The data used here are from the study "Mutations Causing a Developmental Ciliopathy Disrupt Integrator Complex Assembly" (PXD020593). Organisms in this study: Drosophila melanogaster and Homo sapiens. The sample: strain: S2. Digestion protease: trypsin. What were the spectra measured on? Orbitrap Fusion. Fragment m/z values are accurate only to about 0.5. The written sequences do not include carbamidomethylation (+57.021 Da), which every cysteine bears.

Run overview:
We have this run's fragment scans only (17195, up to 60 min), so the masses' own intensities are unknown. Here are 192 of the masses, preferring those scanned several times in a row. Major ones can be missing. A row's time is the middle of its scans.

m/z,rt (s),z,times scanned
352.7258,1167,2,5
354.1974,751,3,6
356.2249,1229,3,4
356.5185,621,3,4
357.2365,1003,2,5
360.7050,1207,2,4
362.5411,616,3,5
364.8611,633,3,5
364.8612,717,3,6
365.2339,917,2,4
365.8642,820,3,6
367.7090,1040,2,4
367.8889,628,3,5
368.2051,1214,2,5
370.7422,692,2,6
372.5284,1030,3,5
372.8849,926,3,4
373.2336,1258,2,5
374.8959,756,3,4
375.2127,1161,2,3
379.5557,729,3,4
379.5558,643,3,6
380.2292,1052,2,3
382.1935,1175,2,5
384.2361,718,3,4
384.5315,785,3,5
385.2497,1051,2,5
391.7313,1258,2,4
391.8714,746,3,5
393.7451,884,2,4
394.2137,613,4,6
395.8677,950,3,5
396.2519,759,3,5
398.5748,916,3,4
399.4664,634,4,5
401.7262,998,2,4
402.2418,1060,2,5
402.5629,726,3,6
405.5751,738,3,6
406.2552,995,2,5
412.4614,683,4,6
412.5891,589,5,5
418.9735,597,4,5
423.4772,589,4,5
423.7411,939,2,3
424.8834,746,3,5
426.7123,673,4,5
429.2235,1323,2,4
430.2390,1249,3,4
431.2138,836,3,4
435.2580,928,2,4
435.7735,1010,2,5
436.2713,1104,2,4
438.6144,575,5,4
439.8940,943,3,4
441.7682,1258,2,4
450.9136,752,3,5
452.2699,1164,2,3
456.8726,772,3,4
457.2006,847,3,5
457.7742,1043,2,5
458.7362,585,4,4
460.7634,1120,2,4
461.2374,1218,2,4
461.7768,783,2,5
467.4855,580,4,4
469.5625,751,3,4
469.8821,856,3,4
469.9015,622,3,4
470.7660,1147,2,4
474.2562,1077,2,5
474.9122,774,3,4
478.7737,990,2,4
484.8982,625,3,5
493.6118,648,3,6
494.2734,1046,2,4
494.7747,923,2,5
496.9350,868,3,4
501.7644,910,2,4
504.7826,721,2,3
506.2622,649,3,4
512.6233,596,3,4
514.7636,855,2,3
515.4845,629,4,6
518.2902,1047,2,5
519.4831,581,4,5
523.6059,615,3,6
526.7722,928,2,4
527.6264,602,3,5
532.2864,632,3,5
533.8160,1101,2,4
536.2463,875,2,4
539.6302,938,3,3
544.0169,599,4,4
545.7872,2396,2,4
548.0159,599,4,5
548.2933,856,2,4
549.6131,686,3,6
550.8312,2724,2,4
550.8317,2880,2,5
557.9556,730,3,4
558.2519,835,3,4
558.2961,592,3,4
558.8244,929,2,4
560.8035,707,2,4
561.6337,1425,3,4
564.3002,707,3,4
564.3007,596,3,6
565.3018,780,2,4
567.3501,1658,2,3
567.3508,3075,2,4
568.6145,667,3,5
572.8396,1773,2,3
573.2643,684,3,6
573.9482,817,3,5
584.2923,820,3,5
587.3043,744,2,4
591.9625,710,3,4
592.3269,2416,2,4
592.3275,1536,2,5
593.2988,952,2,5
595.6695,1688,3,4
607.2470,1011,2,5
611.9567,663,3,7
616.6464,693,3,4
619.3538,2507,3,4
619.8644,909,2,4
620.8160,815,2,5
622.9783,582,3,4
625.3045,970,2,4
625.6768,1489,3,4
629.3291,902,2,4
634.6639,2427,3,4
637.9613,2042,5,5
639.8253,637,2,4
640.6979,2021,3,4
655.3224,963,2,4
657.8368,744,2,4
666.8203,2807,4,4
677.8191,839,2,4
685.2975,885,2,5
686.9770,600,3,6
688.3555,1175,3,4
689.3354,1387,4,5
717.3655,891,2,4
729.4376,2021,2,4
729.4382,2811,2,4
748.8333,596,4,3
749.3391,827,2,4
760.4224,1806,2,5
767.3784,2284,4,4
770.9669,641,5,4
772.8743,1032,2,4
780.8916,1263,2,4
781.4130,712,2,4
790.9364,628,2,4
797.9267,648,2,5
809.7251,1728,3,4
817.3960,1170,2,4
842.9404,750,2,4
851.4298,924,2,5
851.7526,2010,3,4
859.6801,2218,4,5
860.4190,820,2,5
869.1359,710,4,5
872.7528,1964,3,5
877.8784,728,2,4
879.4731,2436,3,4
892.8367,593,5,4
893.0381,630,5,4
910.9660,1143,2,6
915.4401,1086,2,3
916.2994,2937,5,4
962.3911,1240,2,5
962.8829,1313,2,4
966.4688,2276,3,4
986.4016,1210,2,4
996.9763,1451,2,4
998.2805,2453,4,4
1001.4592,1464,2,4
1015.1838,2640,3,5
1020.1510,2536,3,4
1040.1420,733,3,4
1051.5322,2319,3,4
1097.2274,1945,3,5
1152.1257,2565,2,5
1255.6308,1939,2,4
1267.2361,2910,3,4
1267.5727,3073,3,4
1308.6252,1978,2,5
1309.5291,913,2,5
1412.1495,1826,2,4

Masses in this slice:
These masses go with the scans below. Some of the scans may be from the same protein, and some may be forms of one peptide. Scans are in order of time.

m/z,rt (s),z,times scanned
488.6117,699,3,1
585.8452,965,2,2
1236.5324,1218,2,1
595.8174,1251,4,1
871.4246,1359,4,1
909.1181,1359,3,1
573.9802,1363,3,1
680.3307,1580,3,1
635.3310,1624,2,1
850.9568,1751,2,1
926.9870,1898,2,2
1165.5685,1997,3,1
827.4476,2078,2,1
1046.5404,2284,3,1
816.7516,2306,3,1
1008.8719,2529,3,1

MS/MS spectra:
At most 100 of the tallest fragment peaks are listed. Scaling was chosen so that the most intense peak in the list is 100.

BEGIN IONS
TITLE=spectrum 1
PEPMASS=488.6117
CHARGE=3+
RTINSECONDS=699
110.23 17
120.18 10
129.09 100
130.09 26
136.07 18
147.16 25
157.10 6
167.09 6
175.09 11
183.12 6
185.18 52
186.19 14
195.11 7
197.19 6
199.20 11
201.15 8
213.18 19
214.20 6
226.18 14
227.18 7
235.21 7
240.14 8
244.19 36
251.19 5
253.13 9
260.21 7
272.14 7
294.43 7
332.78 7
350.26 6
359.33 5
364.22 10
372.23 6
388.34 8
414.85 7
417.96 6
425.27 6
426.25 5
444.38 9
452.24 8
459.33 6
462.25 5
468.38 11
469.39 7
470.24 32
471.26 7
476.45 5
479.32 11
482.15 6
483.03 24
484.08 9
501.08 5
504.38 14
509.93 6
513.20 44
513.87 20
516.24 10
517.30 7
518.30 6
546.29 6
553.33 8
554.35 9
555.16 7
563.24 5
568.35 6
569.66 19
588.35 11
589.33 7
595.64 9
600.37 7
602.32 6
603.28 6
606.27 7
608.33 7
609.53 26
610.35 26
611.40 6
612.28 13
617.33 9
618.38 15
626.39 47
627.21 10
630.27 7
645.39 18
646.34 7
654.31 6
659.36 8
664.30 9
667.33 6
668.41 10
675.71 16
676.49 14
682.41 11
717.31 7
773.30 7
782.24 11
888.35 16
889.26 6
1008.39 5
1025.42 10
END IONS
Annotation: 147.16 = y1 | 244.19 = y2 | 372.23 = y3 | 516.24 = y5 | 645.39 = y6 | 888.35 = y8 | 1025.42 = y9 | 513.20 = y9(2+) | 626.39 = y11(2+) | 213.18 = b2 | 659.36 = b12(2+) | 129.09 = y1-18 | 226.18 = y2-18 | 504.38 = y9-18(2+) | 185.18 = a2 | 110.23 = imm. H | 646.34 = y6 13C | 889.26 = y8 13C
Best candidate: IVLIHDQESGKPK
Probability correct: 0.99
Also possible: none
From: U1 small nuclear ribonucleoprotein 70 kDa (snRNP-U1-70K, P17133)

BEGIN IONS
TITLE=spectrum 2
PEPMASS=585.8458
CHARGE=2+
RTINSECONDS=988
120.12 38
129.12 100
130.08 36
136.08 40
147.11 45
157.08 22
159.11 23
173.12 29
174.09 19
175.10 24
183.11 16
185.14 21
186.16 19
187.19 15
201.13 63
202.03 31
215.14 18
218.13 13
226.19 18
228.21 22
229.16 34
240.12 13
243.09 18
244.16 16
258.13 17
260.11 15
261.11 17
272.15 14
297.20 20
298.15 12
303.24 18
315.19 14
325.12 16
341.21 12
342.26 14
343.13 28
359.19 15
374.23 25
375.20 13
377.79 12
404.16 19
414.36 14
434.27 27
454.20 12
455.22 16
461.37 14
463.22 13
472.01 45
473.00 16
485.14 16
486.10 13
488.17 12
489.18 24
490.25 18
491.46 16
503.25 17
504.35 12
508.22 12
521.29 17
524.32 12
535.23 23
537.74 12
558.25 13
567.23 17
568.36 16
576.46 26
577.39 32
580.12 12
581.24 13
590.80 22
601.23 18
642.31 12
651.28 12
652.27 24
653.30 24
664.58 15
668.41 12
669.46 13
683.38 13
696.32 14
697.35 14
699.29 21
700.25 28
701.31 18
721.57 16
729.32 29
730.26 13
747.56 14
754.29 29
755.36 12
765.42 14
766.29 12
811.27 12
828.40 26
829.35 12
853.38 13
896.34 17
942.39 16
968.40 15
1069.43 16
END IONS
Annotation: 147.11 = y1 | 261.11 = y2 | 700.25 = y6 | 828.40 = y7 | 942.39 = y8 | 472.01 = y8(2+) | 229.16 = b2 | 343.13 = b3 | 129.12 = y1-18 | 243.09 = y2-18 | 455.22 = y4-18 | 325.12 = b3-18 | 454.20 = b4-17 | 581.24 = b5-18 | 201.13 = a2 | 315.19 = a3 | 829.35 = y7 13C
Best candidate: VENKQVLVNK
Probability correct: 0.99
Also possible: none
From: DNA-directed RNA polymerase III subunit RPC2 (POLR3B, Q9NW08, Homo sapiens)

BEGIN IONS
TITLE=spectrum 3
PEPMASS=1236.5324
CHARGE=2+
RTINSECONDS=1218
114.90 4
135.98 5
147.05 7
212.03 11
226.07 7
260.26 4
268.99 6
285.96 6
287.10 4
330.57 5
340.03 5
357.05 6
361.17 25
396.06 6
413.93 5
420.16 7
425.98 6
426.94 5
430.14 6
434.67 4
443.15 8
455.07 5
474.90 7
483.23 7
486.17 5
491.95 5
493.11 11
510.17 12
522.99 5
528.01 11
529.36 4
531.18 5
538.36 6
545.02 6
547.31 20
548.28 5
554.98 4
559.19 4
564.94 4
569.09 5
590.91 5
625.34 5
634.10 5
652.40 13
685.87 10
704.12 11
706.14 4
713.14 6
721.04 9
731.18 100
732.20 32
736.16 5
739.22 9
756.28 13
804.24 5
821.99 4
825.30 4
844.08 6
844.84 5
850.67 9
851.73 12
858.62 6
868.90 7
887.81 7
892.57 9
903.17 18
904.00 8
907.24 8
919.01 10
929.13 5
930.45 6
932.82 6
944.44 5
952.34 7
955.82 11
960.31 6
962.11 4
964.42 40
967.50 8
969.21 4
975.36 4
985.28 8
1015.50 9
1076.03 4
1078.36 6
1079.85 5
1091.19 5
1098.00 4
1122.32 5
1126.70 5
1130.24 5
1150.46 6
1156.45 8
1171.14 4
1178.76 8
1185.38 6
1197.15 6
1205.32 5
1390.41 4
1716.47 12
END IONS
Annotation: 361.17 = y2 | 547.31 = y3 | 634.10 = y4 | 731.18 = y5 | 903.17 = y7 | 1205.32 = y10 | 1390.41 = y12 | 1716.47 = y15 | 964.42 = y17(2+) | 545.02 = b6 | 756.28 = b8 | 226.07 = b3-17 | 413.93 = b5-17 | 528.01 = b6-17 | 739.22 = b8-17 | 1122.32 = b12-17 | 825.30 = a9 | 548.28 = y3 13C | 732.20 = y5 13C | 904.00 = y7 13C
Best candidate: GNASTNPNPDNGQQSSGDPSWWR
Probability correct: 0.90
Also possible: none
From: U1 small nuclear ribonucleoprotein 70 kDa (snRNP-U1-70K, P17133)

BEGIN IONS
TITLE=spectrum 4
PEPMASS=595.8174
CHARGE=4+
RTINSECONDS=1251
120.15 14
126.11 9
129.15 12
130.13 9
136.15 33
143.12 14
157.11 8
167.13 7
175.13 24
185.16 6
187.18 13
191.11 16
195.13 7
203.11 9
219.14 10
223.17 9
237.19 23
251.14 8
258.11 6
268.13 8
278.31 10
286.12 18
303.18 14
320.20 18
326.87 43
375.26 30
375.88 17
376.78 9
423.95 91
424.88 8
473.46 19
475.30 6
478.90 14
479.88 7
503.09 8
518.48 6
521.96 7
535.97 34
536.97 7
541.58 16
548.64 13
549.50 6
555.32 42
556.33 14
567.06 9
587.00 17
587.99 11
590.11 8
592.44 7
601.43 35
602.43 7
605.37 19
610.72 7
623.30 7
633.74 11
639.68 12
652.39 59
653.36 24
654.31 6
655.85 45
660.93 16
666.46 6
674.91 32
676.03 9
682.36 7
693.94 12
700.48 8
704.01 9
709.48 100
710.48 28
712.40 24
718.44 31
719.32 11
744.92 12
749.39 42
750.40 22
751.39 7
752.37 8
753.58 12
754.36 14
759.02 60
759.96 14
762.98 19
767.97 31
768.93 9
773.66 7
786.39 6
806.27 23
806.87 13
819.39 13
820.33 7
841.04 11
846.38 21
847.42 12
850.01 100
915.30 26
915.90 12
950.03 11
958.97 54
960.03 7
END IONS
Annotation: 175.13 = y1 | 555.32 = y5 | 278.31 = y5(2+) | 652.39 = y6 | 326.87 = y6(2+) | 749.39 = y7 | 375.26 = y7(2+) | 846.38 = y8 | 423.95 = y8(2+) | 655.85 = y12(2+) | 850.01 = y15(2+) | 320.20 = b2 | 682.36 = b6 | 819.39 = b7 | 478.90 = b8(2+) | 535.97 = b9(2+) | 601.43 = b10(2+) | 674.91 = b11(2+) | 718.44 = b12(2+) | 767.97 = b13(2+) | 157.11 = y1-18 | 592.44 = b10-18(2+) | 709.48 = b12-18(2+) | 759.02 = b13-18(2+) | 120.15 = imm. F | 136.15 = imm. Y | 556.33 = y5 13C | 653.36 = y6 13C | 750.40 = y7 13C | 820.33 = b7 13C | 847.42 = y8 13C
Best candidate: YRPPPAHHNMFSVPPPPILGR
Probability correct: 0.99
Also possible: none
From: U1 small nuclear ribonucleoprotein 70 kDa (snRNP-U1-70K, P17133)

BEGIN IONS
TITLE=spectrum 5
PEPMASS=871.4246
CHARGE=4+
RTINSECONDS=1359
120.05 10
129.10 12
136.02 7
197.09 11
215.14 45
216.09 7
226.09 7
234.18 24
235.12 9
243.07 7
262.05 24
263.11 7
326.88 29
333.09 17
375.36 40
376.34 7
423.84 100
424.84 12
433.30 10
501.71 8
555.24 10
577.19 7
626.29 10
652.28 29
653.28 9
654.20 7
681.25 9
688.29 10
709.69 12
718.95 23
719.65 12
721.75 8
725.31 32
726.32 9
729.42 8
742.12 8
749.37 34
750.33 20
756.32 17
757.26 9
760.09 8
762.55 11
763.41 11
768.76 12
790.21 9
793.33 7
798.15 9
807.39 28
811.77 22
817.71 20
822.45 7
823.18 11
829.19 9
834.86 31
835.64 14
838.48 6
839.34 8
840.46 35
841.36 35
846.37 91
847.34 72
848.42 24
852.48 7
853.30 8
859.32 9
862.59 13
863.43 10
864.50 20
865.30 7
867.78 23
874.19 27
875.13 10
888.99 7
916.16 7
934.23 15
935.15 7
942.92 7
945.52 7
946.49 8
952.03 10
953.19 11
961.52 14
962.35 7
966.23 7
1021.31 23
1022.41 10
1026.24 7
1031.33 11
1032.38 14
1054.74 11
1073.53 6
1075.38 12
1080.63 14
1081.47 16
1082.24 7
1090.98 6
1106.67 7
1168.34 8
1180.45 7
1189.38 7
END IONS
Compared with scan 4, the neutral mass is about 1102.43 Da heavier. Shared peaks include scan 4's y5, y6, y7, y7(2+) and y8.
Annotation: 555.24 = y5 | 652.28 = y6 | 749.37 = y7 | 375.36 = y7(2+) | 846.37 = y8 | 945.52 = y9 | 1032.38 = y10 | 934.23 = y17(2+) | 1031.33 = y19(2+) | 243.07 = b2 | 961.52 = b16(2+) | 725.31 = b18(3+) | 215.14 = a2 | 423.84 = y8(2+) or b7(2+) | 120.05 = imm. F | 136.02 = imm. Y | 653.28 = y6 13C | 750.33 = y7 13C
Best candidate: EIDDEDEEKYRPPPAHHNMFSVPPPPILGR
Probability correct: 0.90
Also possible: none
From: U1 small nuclear ribonucleoprotein 70 kDa (snRNP-U1-70K, P17133)

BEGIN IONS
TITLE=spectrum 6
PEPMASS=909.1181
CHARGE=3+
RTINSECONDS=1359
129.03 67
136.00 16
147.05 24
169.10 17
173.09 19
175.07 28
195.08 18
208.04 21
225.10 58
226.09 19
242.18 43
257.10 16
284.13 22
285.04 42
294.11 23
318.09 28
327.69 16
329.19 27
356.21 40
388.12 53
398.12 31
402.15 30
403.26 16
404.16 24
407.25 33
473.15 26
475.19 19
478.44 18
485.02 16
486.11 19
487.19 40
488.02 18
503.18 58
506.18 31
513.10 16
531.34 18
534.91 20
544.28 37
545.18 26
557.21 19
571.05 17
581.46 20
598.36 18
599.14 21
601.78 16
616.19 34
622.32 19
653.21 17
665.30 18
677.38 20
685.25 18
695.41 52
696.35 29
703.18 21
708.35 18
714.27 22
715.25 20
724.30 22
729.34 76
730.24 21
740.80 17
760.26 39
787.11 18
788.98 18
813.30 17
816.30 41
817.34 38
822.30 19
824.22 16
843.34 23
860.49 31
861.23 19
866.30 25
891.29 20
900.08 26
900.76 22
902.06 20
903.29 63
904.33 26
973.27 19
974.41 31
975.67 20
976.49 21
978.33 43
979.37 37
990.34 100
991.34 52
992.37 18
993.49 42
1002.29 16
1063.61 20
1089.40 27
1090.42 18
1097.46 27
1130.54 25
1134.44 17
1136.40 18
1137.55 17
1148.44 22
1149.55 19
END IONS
Annotation: 175.07 = y1 | 402.15 = y3 | 473.15 = y4 | 544.28 = y5 | 729.34 = y7 | 816.30 = y8 | 990.34 = y10 | 1089.40 = y11 | 242.18 = b2 | 760.26 = b8 | 974.41 = b10 | 531.34 = b11(2+) | 1148.44 = b12 | 695.41 = b14(2+) | 225.10 = b2-17 | 843.34 = b9-18 | 730.24 = y7 13C | 991.34 = y10 13C | 1090.42 = y11 13C | 1149.55 = b12 13C
Best candidate: KLDGTSSATLSSLQSCVSSSGQAANLR
Probability correct: 0.99
Also possible: none
From: WW domain-containing adapter protein with coiled-coil homolog (wcy, Q9VX88)

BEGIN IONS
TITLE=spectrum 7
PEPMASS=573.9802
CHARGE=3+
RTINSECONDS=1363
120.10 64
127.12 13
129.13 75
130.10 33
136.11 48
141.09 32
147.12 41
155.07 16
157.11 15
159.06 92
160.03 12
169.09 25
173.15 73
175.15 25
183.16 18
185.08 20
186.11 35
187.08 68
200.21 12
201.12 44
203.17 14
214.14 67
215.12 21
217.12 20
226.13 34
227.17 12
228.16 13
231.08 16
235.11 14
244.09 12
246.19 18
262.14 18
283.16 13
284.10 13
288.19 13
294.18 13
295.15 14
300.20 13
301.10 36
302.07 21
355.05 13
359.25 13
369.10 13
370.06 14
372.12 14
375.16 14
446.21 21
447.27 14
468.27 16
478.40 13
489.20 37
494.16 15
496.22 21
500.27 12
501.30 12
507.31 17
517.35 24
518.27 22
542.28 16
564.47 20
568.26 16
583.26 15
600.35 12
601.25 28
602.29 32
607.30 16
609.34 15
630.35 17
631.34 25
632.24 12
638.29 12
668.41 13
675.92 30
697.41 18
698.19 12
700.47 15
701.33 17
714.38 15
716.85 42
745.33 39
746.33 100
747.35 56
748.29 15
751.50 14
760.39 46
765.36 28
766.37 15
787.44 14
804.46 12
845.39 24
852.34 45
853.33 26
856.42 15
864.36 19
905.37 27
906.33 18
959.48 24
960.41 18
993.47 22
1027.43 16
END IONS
Annotation: 175.15 = y1 | 262.14 = y2 | 375.16 = y3 | 489.20 = y4 | 602.29 = y5 | 765.36 = y6 | 864.36 = y7 | 993.47 = y8 | 668.41 = y11(2+) | 716.85 = y12(2+) | 760.39 = y13(2+) | 201.12 = b2 | 288.19 = b3 | 856.42 = b8 | 244.09 = y2-18 | 173.15 = a2 | 478.40 = b9(2+) or y12(3+) | 568.26 = p-18(3+) | 136.11 = imm. Y | 766.37 = y6 13C
Best candidate: SLSPVDKEVYLNLSR
Probability correct: 0.99
Also possible: none
From: RH48588p (AIMP3, Q8MTU4)

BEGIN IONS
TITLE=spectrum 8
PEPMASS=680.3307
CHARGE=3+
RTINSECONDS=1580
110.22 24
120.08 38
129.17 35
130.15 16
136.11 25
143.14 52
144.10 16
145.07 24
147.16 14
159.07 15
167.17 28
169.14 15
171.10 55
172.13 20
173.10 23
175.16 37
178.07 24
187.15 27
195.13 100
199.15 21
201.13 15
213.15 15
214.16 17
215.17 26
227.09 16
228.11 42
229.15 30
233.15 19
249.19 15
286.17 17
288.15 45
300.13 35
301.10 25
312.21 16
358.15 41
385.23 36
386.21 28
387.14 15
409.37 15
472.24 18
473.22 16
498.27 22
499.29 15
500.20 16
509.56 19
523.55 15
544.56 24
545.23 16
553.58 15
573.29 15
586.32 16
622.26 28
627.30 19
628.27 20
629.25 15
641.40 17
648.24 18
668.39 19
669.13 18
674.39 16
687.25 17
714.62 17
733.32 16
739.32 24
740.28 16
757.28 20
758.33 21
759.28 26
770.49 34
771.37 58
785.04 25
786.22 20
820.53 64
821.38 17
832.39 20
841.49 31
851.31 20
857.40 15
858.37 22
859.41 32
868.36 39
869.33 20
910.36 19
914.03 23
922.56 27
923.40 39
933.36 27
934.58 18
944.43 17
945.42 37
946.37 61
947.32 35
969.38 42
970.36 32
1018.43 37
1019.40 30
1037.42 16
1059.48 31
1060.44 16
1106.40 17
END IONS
Annotation: 175.16 = y1 | 288.15 = y2 | 648.24 = y5 | 868.36 = y7 | 969.38 = y8 | 1106.40 = y9 | 627.30 = y10(2+) | 785.04 = y13(2+) | 841.49 = y14(2+) | 923.40 = y15(2+) | 195.13 = b2 | 358.15 = b3 | 687.25 = b6 | 586.32 = b10(2+) | 167.17 = a2 | 933.36 = b8 or b16(2+) | 110.22 = imm. H | 120.08 = imm. F | 136.11 = imm. Y | 159.07 = imm. W | 869.33 = y7 13C | 970.36 = y8 13C
Best candidate: GHYITDVFHTGYSSWLR
Probability correct: 0.99
Also possible: none
From: ubiquitinyl hydrolase 1 (Usp10, Q9W0L7)

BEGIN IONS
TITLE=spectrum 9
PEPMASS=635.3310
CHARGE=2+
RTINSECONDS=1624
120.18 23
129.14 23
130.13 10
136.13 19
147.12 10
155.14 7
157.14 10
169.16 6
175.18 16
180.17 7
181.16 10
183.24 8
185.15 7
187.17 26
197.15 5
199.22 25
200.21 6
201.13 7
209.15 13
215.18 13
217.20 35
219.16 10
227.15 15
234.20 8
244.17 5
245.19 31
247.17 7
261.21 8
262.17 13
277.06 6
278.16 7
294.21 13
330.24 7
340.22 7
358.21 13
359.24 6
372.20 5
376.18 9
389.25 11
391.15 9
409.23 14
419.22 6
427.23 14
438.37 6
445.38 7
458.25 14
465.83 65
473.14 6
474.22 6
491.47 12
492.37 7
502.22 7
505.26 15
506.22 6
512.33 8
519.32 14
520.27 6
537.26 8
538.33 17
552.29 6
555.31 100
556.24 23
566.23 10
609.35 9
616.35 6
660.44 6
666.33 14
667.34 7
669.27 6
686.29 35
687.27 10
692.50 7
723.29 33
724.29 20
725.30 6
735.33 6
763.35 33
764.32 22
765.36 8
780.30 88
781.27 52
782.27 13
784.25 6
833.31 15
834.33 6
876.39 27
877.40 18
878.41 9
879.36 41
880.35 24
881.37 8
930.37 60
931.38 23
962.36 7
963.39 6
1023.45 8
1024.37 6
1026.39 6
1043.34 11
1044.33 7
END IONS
Annotation: 147.12 = y1 | 262.17 = y2 | 458.25 = y4 | 555.31 = y5 | 278.16 = y5(2+) | 686.29 = y6 | 833.31 = y7 | 930.37 = y8 | 465.83 = y8(2+) | 1043.34 = y9 | 227.15 = b2 | 340.22 = b3 | 129.14 = y1-18 | 244.17 = y2-18 | 537.26 = y5-18 | 669.27 = y6-17 | 1026.39 = y9-17 | 209.15 = b2-18 | 419.22 = b4-18 | 566.23 = b5-18 | 199.22 = a2 | 409.23 = a4 | 120.18 = imm. F | 556.24 = y5 13C | 687.27 = y6 13C | 834.33 = y7 13C | 931.38 = y8 13C | 1044.33 = y9 13C
Best candidate: EPIPFMPPVDK
Probability correct: 0.99
Also possible: none
From: U1 small nuclear ribonucleoprotein 70 kDa (snRNP-U1-70K, P17133)

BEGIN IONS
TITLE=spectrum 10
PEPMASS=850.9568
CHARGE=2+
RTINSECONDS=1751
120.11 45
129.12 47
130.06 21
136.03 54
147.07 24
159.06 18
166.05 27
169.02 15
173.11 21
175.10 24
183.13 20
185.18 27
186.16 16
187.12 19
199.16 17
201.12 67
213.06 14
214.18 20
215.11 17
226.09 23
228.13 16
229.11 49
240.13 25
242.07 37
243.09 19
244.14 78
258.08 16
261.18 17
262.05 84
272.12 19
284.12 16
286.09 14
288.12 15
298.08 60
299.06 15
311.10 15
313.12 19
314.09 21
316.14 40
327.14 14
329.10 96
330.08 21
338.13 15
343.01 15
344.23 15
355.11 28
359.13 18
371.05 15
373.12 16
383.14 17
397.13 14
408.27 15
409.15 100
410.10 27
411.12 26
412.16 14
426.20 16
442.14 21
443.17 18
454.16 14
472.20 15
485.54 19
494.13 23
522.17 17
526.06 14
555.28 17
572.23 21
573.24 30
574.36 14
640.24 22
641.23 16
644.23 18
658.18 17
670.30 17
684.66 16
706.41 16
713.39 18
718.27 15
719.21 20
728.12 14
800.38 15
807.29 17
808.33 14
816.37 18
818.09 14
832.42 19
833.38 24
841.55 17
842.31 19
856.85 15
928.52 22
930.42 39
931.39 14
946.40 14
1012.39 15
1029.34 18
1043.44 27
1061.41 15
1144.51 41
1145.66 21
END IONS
Annotation: 147.07 = y1 | 244.14 = y2 | 359.13 = y3 | 472.20 = y4 | 573.24 = y5 | 644.23 = y6 | 816.37 = y8 | 409.15 = y8(2+) | 930.42 = y9 | 1043.44 = y10 | 1144.51 = y11 | 229.11 = b2 | 316.14 = b3 | 658.18 = b6 | 129.12 = y1-18 | 226.09 = y2-18 | 555.28 = y5-18 | 298.08 = b3-18 | 640.24 = b6-18 | 201.12 = a2 | 288.12 = a3 | 574.36 = y5 13C | 931.39 = y9 13C | 1145.66 = y11 13C
Best candidate: DLSLQTLNTAATLDPK
Probability correct: 0.99
Also possible: none
From: Cell division cycle protein 27 homolog (Cdc27, Q9VS37)

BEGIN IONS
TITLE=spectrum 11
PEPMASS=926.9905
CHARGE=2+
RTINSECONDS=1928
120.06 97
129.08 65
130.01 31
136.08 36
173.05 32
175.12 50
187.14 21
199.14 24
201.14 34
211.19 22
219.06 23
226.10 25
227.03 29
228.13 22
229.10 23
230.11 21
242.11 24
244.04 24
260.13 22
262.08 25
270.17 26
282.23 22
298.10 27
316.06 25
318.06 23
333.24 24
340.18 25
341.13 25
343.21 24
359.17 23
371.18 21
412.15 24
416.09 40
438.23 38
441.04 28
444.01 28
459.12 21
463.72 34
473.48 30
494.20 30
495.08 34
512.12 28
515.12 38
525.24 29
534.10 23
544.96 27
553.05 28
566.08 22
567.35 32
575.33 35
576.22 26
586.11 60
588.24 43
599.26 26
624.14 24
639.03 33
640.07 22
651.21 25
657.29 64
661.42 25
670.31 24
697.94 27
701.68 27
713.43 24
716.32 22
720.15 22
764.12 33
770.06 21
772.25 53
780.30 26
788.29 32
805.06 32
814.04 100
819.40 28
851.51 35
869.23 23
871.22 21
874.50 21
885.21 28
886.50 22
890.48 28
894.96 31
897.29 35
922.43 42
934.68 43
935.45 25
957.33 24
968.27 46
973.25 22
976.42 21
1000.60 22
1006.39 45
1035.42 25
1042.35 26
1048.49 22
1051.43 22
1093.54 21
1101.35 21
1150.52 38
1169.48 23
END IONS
Annotation: 175.12 = y1 | 444.01 = y4 | 588.24 = y6 | 772.25 = y8 | 1006.39 = y10 | 318.06 = b3 | 716.32 = b8 | 120.06 = imm. F | 136.08 = imm. Y
Best candidate: IGFIGGGNMAYAIGSGLVR
Probability correct: 0.90
Also possible: none
From: Pyrroline-5-carboxylate reductase (P5cr, Q6NP47)

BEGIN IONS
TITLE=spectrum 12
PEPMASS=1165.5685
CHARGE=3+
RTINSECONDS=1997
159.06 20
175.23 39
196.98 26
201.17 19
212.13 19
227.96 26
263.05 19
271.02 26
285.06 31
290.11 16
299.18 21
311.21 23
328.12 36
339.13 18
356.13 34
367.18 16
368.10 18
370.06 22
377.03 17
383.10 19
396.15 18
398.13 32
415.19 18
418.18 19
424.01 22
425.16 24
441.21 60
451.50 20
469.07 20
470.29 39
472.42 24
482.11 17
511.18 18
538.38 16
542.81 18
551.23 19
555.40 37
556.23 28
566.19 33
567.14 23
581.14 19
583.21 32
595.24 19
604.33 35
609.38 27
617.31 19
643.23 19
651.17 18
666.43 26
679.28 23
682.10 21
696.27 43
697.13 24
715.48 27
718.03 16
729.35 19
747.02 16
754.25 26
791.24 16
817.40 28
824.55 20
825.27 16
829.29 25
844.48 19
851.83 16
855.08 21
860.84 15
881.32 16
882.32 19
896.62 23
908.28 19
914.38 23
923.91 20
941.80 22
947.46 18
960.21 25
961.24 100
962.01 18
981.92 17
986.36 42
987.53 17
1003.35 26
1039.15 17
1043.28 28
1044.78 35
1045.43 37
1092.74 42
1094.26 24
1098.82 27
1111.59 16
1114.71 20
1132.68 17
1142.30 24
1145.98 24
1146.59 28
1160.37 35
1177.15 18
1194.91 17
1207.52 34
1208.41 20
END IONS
Annotation: 175.23 = y1 | 290.11 = y2 | 418.18 = y3 | 617.31 = y5 | 1207.52 = y10 | 604.33 = y10(2+) | 986.36 = y16(2+) | 1092.74 = y18(2+) | 299.18 = b4 | 356.13 = b5 | 583.21 = b7 | 696.27 = b8 | 824.55 = b9 | 1111.59 = b12 | 566.19 = b7-17 | 679.28 = b8-17 | 159.06 = imm. W | 697.13 = b8 13C | 1208.41 = y10 13C
Best candidate: AGGLGLNLQTADTVVIFDSDWNPHQDLQAQDR
Probability correct: 0.99
Also possible: none
From: ATP-dependent helicase brm (brm, P25439)

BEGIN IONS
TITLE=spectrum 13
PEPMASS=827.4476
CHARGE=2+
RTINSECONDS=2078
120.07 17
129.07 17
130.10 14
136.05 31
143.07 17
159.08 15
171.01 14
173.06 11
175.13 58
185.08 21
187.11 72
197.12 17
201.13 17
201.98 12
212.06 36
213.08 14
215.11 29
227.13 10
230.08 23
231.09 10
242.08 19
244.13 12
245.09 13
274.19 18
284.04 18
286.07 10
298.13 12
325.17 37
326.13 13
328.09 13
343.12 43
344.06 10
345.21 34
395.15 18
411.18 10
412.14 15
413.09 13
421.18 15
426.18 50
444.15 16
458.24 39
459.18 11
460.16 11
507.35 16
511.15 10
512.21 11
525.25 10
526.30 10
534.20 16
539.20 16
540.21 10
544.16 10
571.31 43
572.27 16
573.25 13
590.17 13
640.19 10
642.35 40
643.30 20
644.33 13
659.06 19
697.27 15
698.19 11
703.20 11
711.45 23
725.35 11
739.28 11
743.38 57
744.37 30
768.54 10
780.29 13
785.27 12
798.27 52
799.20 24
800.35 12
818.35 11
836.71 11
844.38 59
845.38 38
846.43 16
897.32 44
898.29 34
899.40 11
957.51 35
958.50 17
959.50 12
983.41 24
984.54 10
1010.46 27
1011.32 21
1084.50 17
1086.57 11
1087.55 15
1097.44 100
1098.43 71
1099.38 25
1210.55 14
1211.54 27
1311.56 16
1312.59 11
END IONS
Annotation: 175.13 = y1 | 421.18 = y3 | 534.20 = y4 | 697.27 = y5 | 798.27 = y6 | 897.32 = y7 | 1010.46 = y8 | 1097.44 = y9 | 1210.55 = y10 | 1311.56 = y11 | 215.11 = b2 | 343.12 = b3 | 444.15 = b4 | 644.33 = b6 | 957.51 = b9 | 780.29 = y6-18 | 197.12 = b2-18 | 325.17 = b3-18 | 426.18 = b4-18 | 539.20 = b5-18 | 739.28 = b7-18 | 187.11 = a2 | 818.35 = p-18(2+) | 136.05 = imm. Y | 799.20 = y6 13C | 958.50 = b9 13C | 1011.32 = y8 13C | 1098.43 = y9 13C | 1312.59 = y11 13C
Best candidate: TIQTISLVTYLMDR
Probability correct: 0.99
Also possible: none
From: ATP-dependent helicase brm (brm, P25439)

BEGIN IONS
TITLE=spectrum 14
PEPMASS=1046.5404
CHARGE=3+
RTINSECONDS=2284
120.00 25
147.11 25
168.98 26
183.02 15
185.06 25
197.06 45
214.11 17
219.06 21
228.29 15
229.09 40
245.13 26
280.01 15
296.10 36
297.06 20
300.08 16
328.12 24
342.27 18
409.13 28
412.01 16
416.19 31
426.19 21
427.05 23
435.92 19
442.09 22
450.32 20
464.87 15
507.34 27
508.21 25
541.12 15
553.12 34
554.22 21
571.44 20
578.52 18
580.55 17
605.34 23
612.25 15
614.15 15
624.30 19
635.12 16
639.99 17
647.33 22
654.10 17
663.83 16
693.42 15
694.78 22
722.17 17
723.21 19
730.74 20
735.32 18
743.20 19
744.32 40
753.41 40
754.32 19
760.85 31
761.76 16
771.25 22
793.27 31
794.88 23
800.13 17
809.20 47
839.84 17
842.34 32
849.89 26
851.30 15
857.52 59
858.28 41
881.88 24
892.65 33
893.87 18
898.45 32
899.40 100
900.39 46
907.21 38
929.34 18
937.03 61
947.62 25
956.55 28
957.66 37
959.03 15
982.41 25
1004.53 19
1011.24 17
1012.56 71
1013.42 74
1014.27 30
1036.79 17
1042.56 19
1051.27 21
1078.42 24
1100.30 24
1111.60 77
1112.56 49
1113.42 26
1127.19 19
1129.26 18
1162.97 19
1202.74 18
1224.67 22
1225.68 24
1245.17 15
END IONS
Annotation: 147.11 = y1 | 842.34 = y14(2+) | 899.40 = y15(2+) | 956.55 = y16(2+) | 1013.42 = y17(2+) | 185.06 = b2 | 612.25 = b6 | 1012.56 = b9 | 1127.19 = b20(2+) | 120.00 = imm. F
Best candidate: ALQDLAMLRTLDLGENQIRTFDNQSFK
Probability correct: 0.90
Also possible: none
From: Toll-like receptor 7 (Toll-7, Q7KIN0)

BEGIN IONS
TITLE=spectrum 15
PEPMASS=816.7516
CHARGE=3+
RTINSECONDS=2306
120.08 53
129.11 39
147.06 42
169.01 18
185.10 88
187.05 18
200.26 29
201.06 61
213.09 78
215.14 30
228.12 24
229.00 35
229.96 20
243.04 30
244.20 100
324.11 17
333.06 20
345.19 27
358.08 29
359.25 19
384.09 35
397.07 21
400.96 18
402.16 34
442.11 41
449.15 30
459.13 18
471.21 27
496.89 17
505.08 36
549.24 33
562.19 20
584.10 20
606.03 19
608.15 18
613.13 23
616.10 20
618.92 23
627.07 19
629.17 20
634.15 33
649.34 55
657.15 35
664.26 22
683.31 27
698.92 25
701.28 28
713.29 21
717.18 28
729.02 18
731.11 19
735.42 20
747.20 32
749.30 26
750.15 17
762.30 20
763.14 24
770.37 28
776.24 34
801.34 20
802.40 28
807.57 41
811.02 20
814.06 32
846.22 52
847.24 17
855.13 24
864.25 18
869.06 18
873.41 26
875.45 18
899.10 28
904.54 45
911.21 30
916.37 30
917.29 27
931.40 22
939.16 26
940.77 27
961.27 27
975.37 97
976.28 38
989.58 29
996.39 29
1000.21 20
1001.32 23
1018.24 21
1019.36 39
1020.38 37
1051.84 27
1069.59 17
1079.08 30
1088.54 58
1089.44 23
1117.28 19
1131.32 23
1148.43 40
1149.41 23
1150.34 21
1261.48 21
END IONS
Annotation: 147.06 = y1 | 244.20 = y2 | 345.19 = y3 | 402.16 = y4 | 549.24 = y5 | 776.24 = y7 | 904.54 = y8 | 1019.36 = y9 | 1148.43 = y10 | 1261.48 = y11 | 213.09 = b2 | 717.18 = b6 | 846.22 = b7 | 975.37 = b8 | 1088.54 = b9 | 129.11 = y1-18 | 324.11 = b3-18 | 185.10 = a2 | 811.02 = p-18(3+) | 120.08 = imm. F | 847.24 = b7 13C | 976.28 = b8 13C | 1089.44 = b9 13C | 1149.41 = y10 13C
Best candidate: IVEPMFEEIVLEDQNLFGTPK
Probability correct: 0.99
Also possible: none
From: DNA primase small subunit (Prim1, Q24317)

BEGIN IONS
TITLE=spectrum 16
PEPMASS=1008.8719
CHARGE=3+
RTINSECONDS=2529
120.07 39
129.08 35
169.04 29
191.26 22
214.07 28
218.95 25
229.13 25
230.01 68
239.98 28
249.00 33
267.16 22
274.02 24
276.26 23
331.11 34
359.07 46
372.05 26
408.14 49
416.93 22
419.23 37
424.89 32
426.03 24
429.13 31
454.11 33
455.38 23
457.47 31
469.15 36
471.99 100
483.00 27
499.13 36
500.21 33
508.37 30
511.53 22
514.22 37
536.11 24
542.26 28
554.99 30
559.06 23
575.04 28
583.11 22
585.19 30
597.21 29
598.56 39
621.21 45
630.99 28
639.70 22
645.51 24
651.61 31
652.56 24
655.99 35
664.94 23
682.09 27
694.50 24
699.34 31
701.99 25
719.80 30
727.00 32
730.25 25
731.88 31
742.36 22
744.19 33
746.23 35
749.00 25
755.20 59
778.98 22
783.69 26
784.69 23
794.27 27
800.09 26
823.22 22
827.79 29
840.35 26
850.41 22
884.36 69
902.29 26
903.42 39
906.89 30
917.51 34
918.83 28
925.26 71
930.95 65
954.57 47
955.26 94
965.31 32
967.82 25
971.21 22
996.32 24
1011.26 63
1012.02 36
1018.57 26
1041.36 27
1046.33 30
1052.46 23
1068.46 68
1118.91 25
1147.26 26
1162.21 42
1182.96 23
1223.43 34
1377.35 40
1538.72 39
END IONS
Annotation: 585.19 = y5 | 655.99 = y6 | 755.20 = y7 | 884.36 = y8 | 955.26 = y9 | 1068.46 = y10 | 719.80 = y13(2+) | 954.57 = y18(2+) | 1011.26 = y19(2+) | 1118.91 = y21(2+) | 746.23 = y21(3+) | 1182.96 = y22(2+) | 218.95 = b2 | 744.19 = b14(2+) | 794.27 = b15(2+) | 120.07 = imm. F
Best candidate: AFAQQNESQLGTLVVEQILAEVASHITK
Probability correct: 0.90
Also possible: none
From: Conserved oligomeric Golgi complex subunit 2 (Cog2, Q9VF78)

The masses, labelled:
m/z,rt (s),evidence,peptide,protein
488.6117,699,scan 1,IVLIHDQESGKPK,snRNP-U1-70K
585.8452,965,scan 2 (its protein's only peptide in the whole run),VENKQVLVNK,POLR3B (rests on one peptide)
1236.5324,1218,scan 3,GNASTNPNPDNGQQSSGDPSWWR,snRNP-U1-70K
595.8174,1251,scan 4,YRPPPAHHNMFSVPPPPILGR,snRNP-U1-70K
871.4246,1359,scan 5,EIDDEDEEKYRPPPAHHNMFSVPPPPILGR,snRNP-U1-70K
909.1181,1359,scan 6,KLDGTSSATLSSLQSCVSSSGQAANLR,wcy
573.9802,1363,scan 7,SLSPVDKEVYLNLSR,AIMP3
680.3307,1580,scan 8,GHYITDVFHTGYSSWLR,Usp10
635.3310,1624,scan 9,EPIPFMPPVDK,snRNP-U1-70K
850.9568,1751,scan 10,DLSLQTLNTAATLDPK,Cdc27
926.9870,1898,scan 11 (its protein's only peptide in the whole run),IGFIGGGNMAYAIGSGLVR,P5cr (rests on one peptide)
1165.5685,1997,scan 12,AGGLGLNLQTADTVVIFDSDWNPHQDLQAQDR,brm
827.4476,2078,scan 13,TIQTISLVTYLMDR,brm
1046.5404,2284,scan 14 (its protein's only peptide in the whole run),ALQDLAMLRTLDLGENQIRTFDNQSFK,Toll-7 (rests on one peptide)
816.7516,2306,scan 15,IVEPMFEEIVLEDQNLFGTPK,Prim1
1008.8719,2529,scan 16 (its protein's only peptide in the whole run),AFAQQNESQLGTLVVEQILAEVASHITK,Cog2 (rests on one peptide)

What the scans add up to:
- Scans 1, 3, 4, 5 and 9: 5 peptides of U1 small nuclear ribonucleoprotein 70 kDa (snRNP-U1-70K, P17133). These scans cover residues 17-27, 131-143 and 395-447 of its 448 residues.
- Scans 12 and 13: 2 peptides of ATP-dependent helicase brm (brm, P25439). These scans cover residues 805-818 and 1176-1207 of its 1638 residues.